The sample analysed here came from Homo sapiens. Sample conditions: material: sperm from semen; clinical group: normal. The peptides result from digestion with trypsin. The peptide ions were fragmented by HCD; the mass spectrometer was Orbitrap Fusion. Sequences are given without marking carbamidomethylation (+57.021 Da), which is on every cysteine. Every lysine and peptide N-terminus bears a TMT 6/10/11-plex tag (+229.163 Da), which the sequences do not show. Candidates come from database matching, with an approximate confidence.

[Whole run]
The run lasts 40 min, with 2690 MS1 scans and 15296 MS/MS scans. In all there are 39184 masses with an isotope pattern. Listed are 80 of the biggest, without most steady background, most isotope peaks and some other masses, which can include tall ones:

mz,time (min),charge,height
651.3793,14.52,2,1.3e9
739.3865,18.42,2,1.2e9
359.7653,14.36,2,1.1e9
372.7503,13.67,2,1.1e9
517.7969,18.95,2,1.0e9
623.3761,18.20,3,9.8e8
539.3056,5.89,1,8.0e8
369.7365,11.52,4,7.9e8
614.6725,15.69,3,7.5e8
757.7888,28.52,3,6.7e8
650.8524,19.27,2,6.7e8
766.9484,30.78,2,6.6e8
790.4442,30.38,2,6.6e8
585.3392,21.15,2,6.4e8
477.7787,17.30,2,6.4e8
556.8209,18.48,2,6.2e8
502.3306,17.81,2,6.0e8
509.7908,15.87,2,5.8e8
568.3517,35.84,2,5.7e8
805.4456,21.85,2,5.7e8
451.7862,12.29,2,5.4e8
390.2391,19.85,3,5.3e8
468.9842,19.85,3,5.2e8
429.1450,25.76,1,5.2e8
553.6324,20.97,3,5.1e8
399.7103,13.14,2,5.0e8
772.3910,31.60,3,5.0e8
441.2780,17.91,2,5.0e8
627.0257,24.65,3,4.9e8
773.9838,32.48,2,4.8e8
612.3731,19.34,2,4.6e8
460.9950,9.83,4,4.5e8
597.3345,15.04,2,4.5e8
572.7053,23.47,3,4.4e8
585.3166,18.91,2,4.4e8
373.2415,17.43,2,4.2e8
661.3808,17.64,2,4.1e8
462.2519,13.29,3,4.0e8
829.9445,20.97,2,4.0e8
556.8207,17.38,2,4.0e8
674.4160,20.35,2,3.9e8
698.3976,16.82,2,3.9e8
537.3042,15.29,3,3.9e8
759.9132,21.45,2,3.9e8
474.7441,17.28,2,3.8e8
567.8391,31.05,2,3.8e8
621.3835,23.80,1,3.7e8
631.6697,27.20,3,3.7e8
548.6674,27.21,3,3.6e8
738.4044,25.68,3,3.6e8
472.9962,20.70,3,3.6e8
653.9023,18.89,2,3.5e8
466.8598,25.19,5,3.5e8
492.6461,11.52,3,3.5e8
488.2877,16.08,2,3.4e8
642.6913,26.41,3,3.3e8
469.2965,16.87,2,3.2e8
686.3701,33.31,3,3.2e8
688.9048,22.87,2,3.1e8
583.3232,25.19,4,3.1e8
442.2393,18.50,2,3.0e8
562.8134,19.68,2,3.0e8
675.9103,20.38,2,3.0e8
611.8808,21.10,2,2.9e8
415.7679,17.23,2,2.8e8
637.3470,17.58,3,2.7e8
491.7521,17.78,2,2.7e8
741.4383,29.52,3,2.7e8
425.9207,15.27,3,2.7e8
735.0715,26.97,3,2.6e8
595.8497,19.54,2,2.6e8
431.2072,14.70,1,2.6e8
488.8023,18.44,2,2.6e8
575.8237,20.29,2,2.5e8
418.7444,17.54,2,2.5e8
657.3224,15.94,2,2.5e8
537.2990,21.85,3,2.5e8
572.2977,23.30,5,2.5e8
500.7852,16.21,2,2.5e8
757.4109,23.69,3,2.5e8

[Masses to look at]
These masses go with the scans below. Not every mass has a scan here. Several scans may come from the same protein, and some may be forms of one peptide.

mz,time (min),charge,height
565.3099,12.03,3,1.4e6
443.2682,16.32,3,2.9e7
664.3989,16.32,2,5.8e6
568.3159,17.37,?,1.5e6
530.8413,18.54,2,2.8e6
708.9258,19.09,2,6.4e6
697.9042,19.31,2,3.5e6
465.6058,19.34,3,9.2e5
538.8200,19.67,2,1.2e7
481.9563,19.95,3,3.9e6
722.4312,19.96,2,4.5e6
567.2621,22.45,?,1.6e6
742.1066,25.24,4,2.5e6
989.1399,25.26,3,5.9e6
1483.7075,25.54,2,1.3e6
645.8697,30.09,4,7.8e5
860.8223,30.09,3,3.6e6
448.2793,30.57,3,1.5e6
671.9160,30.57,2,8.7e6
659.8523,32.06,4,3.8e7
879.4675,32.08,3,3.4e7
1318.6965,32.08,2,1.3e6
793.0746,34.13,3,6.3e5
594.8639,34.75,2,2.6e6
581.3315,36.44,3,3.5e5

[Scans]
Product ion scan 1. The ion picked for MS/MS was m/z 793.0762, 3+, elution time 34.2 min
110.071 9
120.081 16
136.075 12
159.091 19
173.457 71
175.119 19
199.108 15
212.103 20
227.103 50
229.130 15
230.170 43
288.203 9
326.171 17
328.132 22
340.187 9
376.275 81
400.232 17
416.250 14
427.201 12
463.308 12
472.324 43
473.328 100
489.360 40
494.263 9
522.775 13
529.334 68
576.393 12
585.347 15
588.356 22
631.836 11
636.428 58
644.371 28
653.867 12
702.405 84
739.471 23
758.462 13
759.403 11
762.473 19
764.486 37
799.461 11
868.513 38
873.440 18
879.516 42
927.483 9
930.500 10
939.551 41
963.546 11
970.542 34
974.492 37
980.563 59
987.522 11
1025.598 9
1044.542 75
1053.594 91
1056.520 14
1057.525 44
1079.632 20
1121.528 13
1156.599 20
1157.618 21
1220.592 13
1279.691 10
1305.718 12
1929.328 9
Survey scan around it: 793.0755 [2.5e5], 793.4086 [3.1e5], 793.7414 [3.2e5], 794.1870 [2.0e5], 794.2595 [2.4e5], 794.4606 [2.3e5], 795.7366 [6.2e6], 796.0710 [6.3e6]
Best match: MLLDPMGGIVM(+15.99)TNDGN(+0.98)AILR
Conf.: high, 98%
Explained peaks: y1 175.119; tag ion 230.170; y2 288.203; int. LDP 326.171; y4 472.324; y6 644.371; b4 702.405; y7 759.403; b5 799.461; y8 873.440; b6 930.500; y9 974.492; b7 987.522; b8 1044.542; y10-64 1057.525; y10 1121.528; y11-64 1156.599; b9 1157.618; y11 1220.592

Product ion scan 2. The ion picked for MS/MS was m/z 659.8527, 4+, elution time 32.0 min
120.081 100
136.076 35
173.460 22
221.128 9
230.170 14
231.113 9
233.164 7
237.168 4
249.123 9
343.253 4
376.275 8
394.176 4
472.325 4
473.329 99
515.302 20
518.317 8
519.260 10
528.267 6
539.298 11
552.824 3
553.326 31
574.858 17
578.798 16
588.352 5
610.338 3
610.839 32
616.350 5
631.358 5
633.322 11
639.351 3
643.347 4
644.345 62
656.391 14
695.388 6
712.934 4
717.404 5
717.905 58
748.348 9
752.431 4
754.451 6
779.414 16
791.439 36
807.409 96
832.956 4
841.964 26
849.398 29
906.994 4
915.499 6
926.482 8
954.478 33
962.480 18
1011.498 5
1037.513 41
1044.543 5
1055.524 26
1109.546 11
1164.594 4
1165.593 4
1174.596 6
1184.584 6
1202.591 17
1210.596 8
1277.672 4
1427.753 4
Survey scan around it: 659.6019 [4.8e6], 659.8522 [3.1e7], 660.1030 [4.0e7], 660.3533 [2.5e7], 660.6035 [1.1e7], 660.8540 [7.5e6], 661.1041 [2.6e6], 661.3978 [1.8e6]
Best match: IGDEYFTFITDCKDPK
Conf.: high, 99%
Explained peaks: imm. F 120.081; imm. Y 136.076; int. FT-28 221.128; tag ion 230.170; int. FT-18 231.113; y2^2+ 237.168; int. FT 249.123; b1 343.253; y1 376.275; y2 473.329; b3 515.302; y5^2+ 553.326; y3 588.352; y6^2+ 610.839; a4 616.350; int. DCK 633.322; b4 644.345; y8^2+ 717.905; int. DCKD 748.348; a5 779.414; y9^2+ 791.439; b5 807.409; y10-18^2+ 832.956; y10^2+ 841.964; y11^2+ 915.499; a6 926.482; b6 954.478; b7-18 1037.513; b7 1055.524; a8 1174.596; b8-18 1184.584; b8 1202.591

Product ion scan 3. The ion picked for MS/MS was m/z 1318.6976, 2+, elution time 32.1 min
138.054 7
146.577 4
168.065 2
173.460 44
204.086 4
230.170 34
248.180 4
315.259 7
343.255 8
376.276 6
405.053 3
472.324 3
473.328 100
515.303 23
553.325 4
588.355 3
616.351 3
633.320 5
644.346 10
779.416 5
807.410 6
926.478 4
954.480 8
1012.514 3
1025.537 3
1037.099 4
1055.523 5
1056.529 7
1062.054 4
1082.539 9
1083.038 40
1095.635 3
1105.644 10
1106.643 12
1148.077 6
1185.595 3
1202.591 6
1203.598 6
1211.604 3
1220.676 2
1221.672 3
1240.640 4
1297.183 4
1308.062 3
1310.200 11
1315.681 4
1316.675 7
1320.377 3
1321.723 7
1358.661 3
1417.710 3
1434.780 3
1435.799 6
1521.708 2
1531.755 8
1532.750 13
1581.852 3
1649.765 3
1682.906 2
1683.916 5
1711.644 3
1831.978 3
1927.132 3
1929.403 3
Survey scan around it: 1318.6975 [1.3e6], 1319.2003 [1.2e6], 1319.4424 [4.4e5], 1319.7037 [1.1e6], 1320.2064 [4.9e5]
The same neutral mass as scan 2, in a different charge state and at about the same time. The peaks in common include that scan's b4, b5, b6, b7, b8, y1, y2 and y3.
Best match: IGDEYFTFITDCKDPK
Conf.: high, 99%
Explained peaks: tag ion 230.170; a1 315.259; b1 343.255; y1 376.276; y2 473.328; b3 515.303; y3 588.355; a4 616.351; int. DCK 633.320; b4 644.346; a5 779.416; b5 807.410; a6 926.478; b6 954.480; b7 1055.523; b14^2+ 1082.539; y5 1105.644; y5 isotope 1106.643; b8 1202.591; b8 isotope 1203.598; y6 1220.676; y6 isotope 1221.672; b9 1315.681; y7 1321.723; b11 1531.755; b11 isotope 1532.750; y10 1682.906

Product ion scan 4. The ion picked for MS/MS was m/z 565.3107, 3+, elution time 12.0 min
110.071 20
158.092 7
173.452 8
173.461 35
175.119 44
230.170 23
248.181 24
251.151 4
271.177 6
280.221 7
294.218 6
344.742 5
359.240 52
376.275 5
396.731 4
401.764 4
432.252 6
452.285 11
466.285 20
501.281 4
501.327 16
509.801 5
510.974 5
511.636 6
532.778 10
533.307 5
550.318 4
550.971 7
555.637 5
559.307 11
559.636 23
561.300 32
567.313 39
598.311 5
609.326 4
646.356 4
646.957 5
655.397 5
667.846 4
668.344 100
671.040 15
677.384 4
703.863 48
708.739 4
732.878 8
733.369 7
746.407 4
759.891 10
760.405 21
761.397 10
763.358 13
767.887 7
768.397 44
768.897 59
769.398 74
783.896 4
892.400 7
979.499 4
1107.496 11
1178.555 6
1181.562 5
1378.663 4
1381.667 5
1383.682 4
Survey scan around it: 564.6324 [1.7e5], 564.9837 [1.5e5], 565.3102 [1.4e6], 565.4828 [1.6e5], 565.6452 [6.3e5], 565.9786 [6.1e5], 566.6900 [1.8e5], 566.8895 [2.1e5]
Best match: KTNESDSDALR
Conf.: high, 99%
Explained peaks: y1-17 158.092; y1 175.119; tag ion 230.170; y2-17 271.177; b1^2+ 294.218; b2^2+ 344.742; y3 359.240; b3^2+ 401.764; b4^2+ 466.285; b5^2+ 509.801; precursor-18^3+ 559.307; precursor-17^3+ 559.636; y5 561.300; b6^2+ 567.313; b8^2+ 668.344; b9^2+ 703.863; b10^2+ 760.405; y7 763.358; y8 892.400; y10 1107.496

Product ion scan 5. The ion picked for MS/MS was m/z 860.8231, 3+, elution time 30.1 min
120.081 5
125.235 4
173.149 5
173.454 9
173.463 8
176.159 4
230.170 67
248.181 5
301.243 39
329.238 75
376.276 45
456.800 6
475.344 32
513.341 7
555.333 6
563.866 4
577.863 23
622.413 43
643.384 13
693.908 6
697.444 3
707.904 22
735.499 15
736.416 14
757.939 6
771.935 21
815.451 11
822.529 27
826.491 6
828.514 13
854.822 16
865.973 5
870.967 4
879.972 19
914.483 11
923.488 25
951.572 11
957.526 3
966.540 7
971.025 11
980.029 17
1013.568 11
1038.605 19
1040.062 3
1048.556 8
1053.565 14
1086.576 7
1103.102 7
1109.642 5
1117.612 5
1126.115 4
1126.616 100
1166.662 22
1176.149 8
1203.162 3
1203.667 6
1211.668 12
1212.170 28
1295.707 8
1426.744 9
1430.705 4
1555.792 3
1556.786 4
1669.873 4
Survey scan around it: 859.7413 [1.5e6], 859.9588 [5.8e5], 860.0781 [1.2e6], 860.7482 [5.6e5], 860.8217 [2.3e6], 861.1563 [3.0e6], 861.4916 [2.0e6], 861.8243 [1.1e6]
Best match: VPEKLEMEGASESLFVK
Conf.: high, 99%
Explained peaks: imm. F 120.081; tag ion 230.170; a1 301.243; b1 329.238; y1 376.276; b4^2+ 456.800; y2 475.344; b5^2+ 513.341; b3 555.333; b6^2+ 577.863; y3 622.413; b7^2+ 643.384; int. PEKL 697.444; b8^2+ 707.904; y4 735.499; b9^2+ 736.416; b10^2+ 771.935; b11^2+ 815.451; y5 822.529; int. PEKLE 826.491; precursor-18^3+ 854.822; b12-18^2+ 870.967; b12^2+ 879.972; b13-18^2+ 914.483; b13^2+ 923.488; y6 951.572; int. PEKLEM 957.526; b14-18^2+ 971.025; b14^2+ 980.029; y14^2+ 1013.568; y7 1038.605; b15^2+ 1053.565; b16^2+ 1103.102; y8 1109.642; y16-18^2+ 1117.612; y16^2+ 1126.616; y9 1166.662; y10 1295.707; y11 1426.744; y12 1555.792; y12 isotope 1556.786

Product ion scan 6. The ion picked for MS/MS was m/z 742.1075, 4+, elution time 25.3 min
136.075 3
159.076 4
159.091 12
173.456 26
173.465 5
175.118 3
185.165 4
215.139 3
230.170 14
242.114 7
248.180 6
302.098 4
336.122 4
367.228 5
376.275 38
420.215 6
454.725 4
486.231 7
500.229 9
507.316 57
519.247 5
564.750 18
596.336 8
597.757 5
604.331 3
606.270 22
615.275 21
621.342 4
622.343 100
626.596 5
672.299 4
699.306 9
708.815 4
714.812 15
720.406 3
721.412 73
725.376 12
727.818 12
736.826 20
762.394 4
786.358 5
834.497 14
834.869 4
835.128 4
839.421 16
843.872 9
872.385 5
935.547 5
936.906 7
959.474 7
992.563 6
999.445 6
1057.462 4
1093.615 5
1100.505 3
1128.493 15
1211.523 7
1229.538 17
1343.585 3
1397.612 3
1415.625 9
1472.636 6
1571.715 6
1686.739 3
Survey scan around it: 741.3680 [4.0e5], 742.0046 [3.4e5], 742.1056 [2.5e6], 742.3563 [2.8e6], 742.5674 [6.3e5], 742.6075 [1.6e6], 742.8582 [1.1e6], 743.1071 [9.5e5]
Best match: HTQENCETWGVN(+0.98)GETGTLVDMK
Conf.: high, 99%
Explained peaks: int. TG 159.076; imm. W 159.091; int. TL 215.139; tag ion 230.170; int. N(+0.98)GE 302.098; b1 367.228; y1 376.275; b5^2+ 420.215; b6^2+ 500.229; y2 507.316; b7^2+ 564.750; b3 596.336; y3-18 604.331; b8-18^2+ 606.270; b8^2+ 615.275; y3 622.343; b9-18^2+ 699.306; y4 721.412; b4 725.376; b10-18^2+ 727.818; b10^2+ 736.826; b11^2+ 786.358; y5 834.497; b12-18^2+ 834.869; b5 839.421; b12^2+ 843.872; b13^2+ 872.385; y6 935.547; b14^2+ 936.906; y7 992.563; b6 999.445; b17-18^2+ 1057.462; y8 1093.615; a7 1100.505; b7 1128.493; b8-18 1211.523; b8 1229.538; b9-18 1397.612; b9 1415.625; b10 1472.636; b11 1571.715; b12 1686.739

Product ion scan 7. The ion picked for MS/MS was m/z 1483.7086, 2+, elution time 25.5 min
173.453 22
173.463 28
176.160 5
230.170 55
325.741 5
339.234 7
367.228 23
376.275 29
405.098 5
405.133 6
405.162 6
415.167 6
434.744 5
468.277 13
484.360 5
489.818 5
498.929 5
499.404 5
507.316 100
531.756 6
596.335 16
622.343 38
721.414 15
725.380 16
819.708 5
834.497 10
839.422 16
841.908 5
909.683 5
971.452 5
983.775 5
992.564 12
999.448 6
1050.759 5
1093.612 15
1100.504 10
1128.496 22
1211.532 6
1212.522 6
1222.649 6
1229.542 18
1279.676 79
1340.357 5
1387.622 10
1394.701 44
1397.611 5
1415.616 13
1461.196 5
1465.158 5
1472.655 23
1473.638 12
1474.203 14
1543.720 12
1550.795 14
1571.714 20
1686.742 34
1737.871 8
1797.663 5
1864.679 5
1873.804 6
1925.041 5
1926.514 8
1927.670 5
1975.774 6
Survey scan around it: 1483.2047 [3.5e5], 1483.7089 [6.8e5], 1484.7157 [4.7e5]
Best match: HTQENCETWGVN(+0.98)GETGTLVDMK via the M+1 peak
Conf.: fairly high, 90%
Explained peaks: tag ion 230.170; a1 339.234; b1 367.228; y1 376.275; b2 468.277; y2 507.316; b3 596.335; y3 622.343; y4 721.414; b4 725.380; y5 834.497; b5 839.422; a6 971.452; y7 992.564; b6 999.448; y8 1093.612; a7 1100.504; b7 1128.496; b8-18 1211.532; b8-17 1212.522; y9 1222.649; b8 1229.542; y10 1279.676; a9 1387.622; y11 1394.701; b9-18 1397.611; b9 1415.616; b10 1472.655; precursor-18^2+ 1474.203; a11 1543.720; y13 1550.795; b11 1571.714; b12 1686.742

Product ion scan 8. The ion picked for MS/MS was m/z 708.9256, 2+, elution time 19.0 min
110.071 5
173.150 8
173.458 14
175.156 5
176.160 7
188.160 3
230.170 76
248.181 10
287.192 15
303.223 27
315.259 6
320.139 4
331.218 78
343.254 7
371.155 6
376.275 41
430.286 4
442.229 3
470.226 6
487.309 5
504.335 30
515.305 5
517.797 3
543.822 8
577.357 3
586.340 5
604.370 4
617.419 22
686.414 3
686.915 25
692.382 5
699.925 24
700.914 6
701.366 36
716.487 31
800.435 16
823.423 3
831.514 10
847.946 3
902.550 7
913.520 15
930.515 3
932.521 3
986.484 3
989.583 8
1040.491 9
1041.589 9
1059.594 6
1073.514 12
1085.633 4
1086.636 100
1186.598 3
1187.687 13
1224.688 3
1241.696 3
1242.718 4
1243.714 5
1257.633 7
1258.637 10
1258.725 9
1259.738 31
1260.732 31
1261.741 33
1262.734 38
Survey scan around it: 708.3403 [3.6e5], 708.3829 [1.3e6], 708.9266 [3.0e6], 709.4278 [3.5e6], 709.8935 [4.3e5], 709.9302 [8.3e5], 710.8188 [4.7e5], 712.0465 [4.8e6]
Best match: TPSADVIQK
Conf.: high, 99%
Explained peaks: tag ion 230.170; a1 303.223; b1 331.218; int. PSAD 371.155; y1 376.275; int. PSADV 470.226; a3 487.309; y2 504.335; b3 515.305; y8^2+ 543.822; b4 586.340; y3 617.419; precursor-18^2+ 699.925; b5 701.366; y4 716.487; b6 800.435; y5 831.514; y6 902.550; b7 913.520; y7 989.583; y8 1086.636

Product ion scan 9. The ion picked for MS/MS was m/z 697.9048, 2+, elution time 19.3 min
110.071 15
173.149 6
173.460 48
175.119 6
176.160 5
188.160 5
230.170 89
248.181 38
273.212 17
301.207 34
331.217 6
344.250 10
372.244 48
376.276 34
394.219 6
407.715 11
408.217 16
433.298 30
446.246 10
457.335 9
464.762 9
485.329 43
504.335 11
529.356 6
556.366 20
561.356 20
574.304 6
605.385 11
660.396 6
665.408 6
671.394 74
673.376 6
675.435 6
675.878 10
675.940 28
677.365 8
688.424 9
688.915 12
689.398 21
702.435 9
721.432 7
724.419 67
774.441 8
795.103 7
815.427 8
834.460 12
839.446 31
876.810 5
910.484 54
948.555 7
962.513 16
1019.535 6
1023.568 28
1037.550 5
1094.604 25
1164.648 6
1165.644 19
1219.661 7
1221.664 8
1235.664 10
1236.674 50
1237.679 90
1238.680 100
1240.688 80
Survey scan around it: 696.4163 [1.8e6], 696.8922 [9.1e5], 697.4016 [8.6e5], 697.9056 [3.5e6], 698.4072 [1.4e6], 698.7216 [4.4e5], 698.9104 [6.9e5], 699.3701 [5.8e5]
Best match: AAIADYQGK
Conf.: high, 99%
Explained peaks: tag ion 230.170; a1 273.212; b1 301.207; a2 344.250; b2 372.244; y1 376.276; y2 433.298; a3 457.335; b3 485.329; b4 556.366; y3 561.356; b5 671.394; precursor-17^2+ 689.398; y4 724.419; b6 834.460; y5 839.446; y6 910.484; b7 962.513; b8 1019.535; y7 1023.568; y8 1094.604

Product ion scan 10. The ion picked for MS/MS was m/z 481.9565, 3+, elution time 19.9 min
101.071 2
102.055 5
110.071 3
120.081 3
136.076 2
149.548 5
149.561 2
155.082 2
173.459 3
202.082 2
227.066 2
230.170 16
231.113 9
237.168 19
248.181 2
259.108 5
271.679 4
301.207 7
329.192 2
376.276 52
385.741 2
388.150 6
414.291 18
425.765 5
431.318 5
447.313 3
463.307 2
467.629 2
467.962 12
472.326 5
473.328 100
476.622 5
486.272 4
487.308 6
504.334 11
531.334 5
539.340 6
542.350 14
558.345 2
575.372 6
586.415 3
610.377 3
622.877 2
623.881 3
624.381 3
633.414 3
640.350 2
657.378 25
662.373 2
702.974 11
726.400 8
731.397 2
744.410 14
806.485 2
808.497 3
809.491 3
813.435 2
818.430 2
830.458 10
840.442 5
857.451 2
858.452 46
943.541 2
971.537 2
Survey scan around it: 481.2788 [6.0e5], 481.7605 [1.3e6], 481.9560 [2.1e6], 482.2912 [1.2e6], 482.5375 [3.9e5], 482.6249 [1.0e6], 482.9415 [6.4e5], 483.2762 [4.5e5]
Best match: ALQDSNLPK
Conf.: high, 99%
Explained peaks: imm. Q 101.071; int. SN 202.082; tag ion 230.170; y2^2+ 237.168; b1 301.207; y1 376.276; b2 414.291; y2 473.328; b3 542.350; y3 586.415; b4-17 640.350; b4 657.378; b5-18 726.400; b5 744.410; a6 830.458; b6-18 840.442; b6 858.452; a7 943.541; b7 971.537

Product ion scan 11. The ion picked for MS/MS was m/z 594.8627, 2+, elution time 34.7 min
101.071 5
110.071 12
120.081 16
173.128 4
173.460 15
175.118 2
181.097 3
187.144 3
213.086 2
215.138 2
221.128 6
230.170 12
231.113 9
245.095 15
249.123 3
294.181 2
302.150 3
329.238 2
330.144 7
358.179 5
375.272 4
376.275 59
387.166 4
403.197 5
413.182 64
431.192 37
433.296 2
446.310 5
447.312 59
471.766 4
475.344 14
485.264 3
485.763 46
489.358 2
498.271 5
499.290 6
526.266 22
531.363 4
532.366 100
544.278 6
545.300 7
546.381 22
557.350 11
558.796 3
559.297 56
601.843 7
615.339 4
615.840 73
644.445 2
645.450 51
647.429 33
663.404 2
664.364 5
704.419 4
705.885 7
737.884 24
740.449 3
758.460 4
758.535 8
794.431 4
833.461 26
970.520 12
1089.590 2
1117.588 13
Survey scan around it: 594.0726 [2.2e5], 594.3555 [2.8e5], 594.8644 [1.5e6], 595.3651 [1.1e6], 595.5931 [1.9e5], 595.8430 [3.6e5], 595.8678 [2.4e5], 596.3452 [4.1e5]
Best match: unknown

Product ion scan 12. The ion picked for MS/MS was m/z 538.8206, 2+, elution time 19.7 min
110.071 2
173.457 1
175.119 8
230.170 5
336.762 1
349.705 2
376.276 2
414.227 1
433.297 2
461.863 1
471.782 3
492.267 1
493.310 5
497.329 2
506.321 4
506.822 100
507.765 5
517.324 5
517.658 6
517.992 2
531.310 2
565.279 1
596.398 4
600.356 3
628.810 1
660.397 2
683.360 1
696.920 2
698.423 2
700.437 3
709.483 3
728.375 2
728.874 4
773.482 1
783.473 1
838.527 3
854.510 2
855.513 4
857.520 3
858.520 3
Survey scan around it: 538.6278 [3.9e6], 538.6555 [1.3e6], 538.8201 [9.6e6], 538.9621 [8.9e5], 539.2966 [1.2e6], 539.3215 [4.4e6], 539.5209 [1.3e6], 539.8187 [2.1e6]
Best match: M(+15.99)ALVLER
Conf.: fairly high, 90%
Explained peaks: y1 175.119; tag ion 230.170; b3-64 497.329; precursor-64^2+ 506.822; b4-64 596.398; b4 660.397; y6 700.437; b5-64 709.483; b5 773.482; b6-64 838.527

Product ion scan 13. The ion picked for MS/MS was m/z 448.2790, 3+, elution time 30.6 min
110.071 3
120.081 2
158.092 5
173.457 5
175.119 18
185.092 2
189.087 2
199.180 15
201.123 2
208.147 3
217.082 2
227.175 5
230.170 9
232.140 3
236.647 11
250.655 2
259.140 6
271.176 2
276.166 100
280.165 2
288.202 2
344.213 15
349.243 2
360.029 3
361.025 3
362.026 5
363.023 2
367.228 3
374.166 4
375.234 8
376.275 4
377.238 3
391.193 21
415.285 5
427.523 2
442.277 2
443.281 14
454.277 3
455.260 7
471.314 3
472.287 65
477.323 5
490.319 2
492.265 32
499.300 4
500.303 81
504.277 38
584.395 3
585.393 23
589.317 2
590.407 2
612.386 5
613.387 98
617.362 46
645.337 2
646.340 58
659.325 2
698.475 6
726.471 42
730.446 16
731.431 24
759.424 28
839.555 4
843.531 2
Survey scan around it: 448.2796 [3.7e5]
Best match: NVGLLLIDTR
Conf.: high, 99%
Explained peaks: y1-17 158.092; y1 175.119; int. DT-28 189.087; int. LL-28 199.180; int. DT 217.082; int. LL 227.175; tag ion 230.170; y2-17 259.140; y2 276.166; b1 344.213; y3-17 374.166; y3 391.193; a2 415.285; precursor-18^3+ 442.277; b2 443.281; b3 500.303; y4 504.277; a4 585.393; b4 613.387; y5 617.362; a5 698.475; b5 726.471; y6 730.446; b6 839.555; y7 843.531

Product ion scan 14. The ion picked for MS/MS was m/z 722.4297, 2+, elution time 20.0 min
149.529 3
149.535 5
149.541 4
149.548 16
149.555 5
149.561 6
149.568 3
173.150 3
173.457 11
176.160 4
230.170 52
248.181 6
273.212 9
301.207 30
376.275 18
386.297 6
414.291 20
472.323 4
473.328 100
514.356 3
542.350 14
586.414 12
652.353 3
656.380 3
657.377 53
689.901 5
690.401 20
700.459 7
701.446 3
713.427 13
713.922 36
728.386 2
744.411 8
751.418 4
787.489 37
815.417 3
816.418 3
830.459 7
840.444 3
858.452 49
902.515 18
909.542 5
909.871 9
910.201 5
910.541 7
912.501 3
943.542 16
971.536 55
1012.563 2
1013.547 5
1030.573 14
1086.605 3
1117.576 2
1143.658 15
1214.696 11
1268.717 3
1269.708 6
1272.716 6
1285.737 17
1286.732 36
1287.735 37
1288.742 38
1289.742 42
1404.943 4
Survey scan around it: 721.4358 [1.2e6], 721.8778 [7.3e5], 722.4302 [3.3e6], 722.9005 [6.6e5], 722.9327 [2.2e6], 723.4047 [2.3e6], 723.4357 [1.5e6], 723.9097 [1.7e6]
The same neutral mass as scan 10, at another charge and at about the same time. Shared peaks include that scan's b3, b4, b5, b6, b7, y1, y2 and y3.
Best match: ALQDSNLPK
Conf.: high, 99%
Explained peaks: tag ion 230.170; a1 273.212; b1 301.207; y1 376.275; a2 386.297; b2 414.291; y2 473.328; a3 514.356; b3 542.350; y3 586.414; b4 657.377; y4 700.459; precursor-18^2+ 713.427; precursor-17^2+ 713.922; b5 744.411; y5 787.489; a6 830.459; b6-18 840.444; b6 858.452; y6 902.515; a7 943.542; b7 971.536; y7-18 1012.563; y7-17 1013.547; y7 1030.573; y8 1143.658

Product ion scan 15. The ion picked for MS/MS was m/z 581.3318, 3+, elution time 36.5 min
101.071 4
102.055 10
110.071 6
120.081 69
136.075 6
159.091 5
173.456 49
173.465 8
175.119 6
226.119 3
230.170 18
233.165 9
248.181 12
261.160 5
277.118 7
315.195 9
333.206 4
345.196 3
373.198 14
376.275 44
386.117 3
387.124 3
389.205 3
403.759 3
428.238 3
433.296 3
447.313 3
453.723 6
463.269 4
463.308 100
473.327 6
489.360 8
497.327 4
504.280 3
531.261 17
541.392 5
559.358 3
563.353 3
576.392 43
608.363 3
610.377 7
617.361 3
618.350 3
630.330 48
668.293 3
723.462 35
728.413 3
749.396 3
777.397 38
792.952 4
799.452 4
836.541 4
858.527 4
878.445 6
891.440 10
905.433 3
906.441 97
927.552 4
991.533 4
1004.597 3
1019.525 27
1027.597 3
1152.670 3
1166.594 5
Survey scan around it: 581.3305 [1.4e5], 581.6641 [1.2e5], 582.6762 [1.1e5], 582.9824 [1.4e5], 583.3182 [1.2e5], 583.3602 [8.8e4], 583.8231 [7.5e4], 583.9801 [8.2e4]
Best match: DADVFELFLSK
Conf.: high, 99%
Explained peaks: imm. E 102.055; imm. F 120.081; tag ion 230.170; int. LF-28 233.165; int. LF 261.160; int. FE 277.118; b1 345.196; y1 376.275; y2 463.308; b3 531.261; y3 576.392; b4 630.330; y4 723.462; b5 777.397; y5 836.541; a6 878.445; b6 906.441; a7 991.533; b7 1019.525; b8 1166.594

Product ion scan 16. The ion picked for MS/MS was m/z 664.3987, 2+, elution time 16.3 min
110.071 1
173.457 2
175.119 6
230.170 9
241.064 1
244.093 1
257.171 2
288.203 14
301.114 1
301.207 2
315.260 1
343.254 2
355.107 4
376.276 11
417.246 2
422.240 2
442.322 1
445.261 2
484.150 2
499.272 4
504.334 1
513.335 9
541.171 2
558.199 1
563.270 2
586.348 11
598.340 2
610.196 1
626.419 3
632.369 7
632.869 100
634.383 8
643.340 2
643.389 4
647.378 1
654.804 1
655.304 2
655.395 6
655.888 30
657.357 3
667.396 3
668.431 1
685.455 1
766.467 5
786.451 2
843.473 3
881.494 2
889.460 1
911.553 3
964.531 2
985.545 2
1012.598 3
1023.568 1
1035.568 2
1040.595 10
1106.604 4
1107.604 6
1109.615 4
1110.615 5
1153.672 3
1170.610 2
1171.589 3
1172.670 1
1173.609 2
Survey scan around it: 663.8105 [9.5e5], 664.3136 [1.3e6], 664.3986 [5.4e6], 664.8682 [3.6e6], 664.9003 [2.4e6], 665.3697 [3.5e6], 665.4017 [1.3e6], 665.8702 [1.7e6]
Best match: IVSRPEELR
Conf.: high, 99%
Explained peaks: y1 175.119; tag ion 230.170; y2 288.203; a1 315.260; b1 343.254; y3 417.246; b2 442.322; y5 643.340; precursor-18^2+ 655.395; precursor-17^2+ 655.888; b4-17 668.431; b4 685.455; b6 911.553; y8 985.545; a7 1012.598; b7-17 1023.568; b7 1040.595; b8 1153.672
Further peaks fit a co-eluting peptide: AM(+15.99)DVYQK, 2+, precursor 664.87. Ions: y1 376.276; y2 504.334; b3 563.270; y3 667.396; y4 766.467; y5 881.494

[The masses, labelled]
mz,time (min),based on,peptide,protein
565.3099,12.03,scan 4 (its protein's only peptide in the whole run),KTNESDSDALR,LRRCC1 (rests on one peptide)
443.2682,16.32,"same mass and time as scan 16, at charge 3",IVSRPEELR,CCT3
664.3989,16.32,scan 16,IVSRPEELR,CCT3
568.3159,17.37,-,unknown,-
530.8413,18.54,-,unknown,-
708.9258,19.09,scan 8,TPSADVIQK,DNAH6
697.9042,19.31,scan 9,AAIADYQGK,DNAH6
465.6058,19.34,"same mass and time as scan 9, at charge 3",AAIADYQGK,DNAH6
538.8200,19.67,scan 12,M(+15.99)ALVLER,TKFC
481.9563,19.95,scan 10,ALQDSNLPK,DNAH6
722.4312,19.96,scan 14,ALQDSNLPK,DNAH6
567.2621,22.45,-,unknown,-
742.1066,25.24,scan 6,HTQENCETWGVN(+0.98)GETGTLVDMK,CCT3
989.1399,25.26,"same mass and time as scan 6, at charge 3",HTQENCETWGVN(+0.98)GETGTLVDMK,CCT3
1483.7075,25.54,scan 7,HTQENCETWGVN(+0.98)GETGTLVDMK via the M+1 peak,CCT3
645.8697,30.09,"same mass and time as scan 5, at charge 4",VPEKLEMEGASESLFVK,DNAH6
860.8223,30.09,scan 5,VPEKLEMEGASESLFVK,DNAH6
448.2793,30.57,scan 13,NVGLLLIDTR,DNAH6
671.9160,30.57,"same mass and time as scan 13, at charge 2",NVGLLLIDTR,DNAH6
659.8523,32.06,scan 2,IGDEYFTFITDCKDPK,CCT3
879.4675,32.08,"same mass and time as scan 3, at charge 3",IGDEYFTFITDCKDPK,CCT3
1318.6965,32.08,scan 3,IGDEYFTFITDCKDPK,CCT3
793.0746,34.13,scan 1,MLLDPMGGIVM(+15.99)TNDGN(+0.98)AILR,CCT3
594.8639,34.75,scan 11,unknown,-
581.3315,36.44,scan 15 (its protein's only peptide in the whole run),DADVFELFLSK,LRRC72 (rests on one peptide)

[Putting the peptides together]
- Scans 1, 2, 3, 6, 7 and 16: 4 peptides of T-complex protein 1 subunit gamma (CCT3, P49368). These scans cover residues 49-68, 331-339, 355-370 and 470-491 of its 545 residues.
- Scans 5, 8, 9, 10, 13 and 14: 5 peptides of Dynein axonemal heavy chain 6 (DNAH6, Q9C0G6). These scans cover residues 474-482, 668-677, 1298-1306, 1675-1683 and 3869-3885 of its 4158 residues.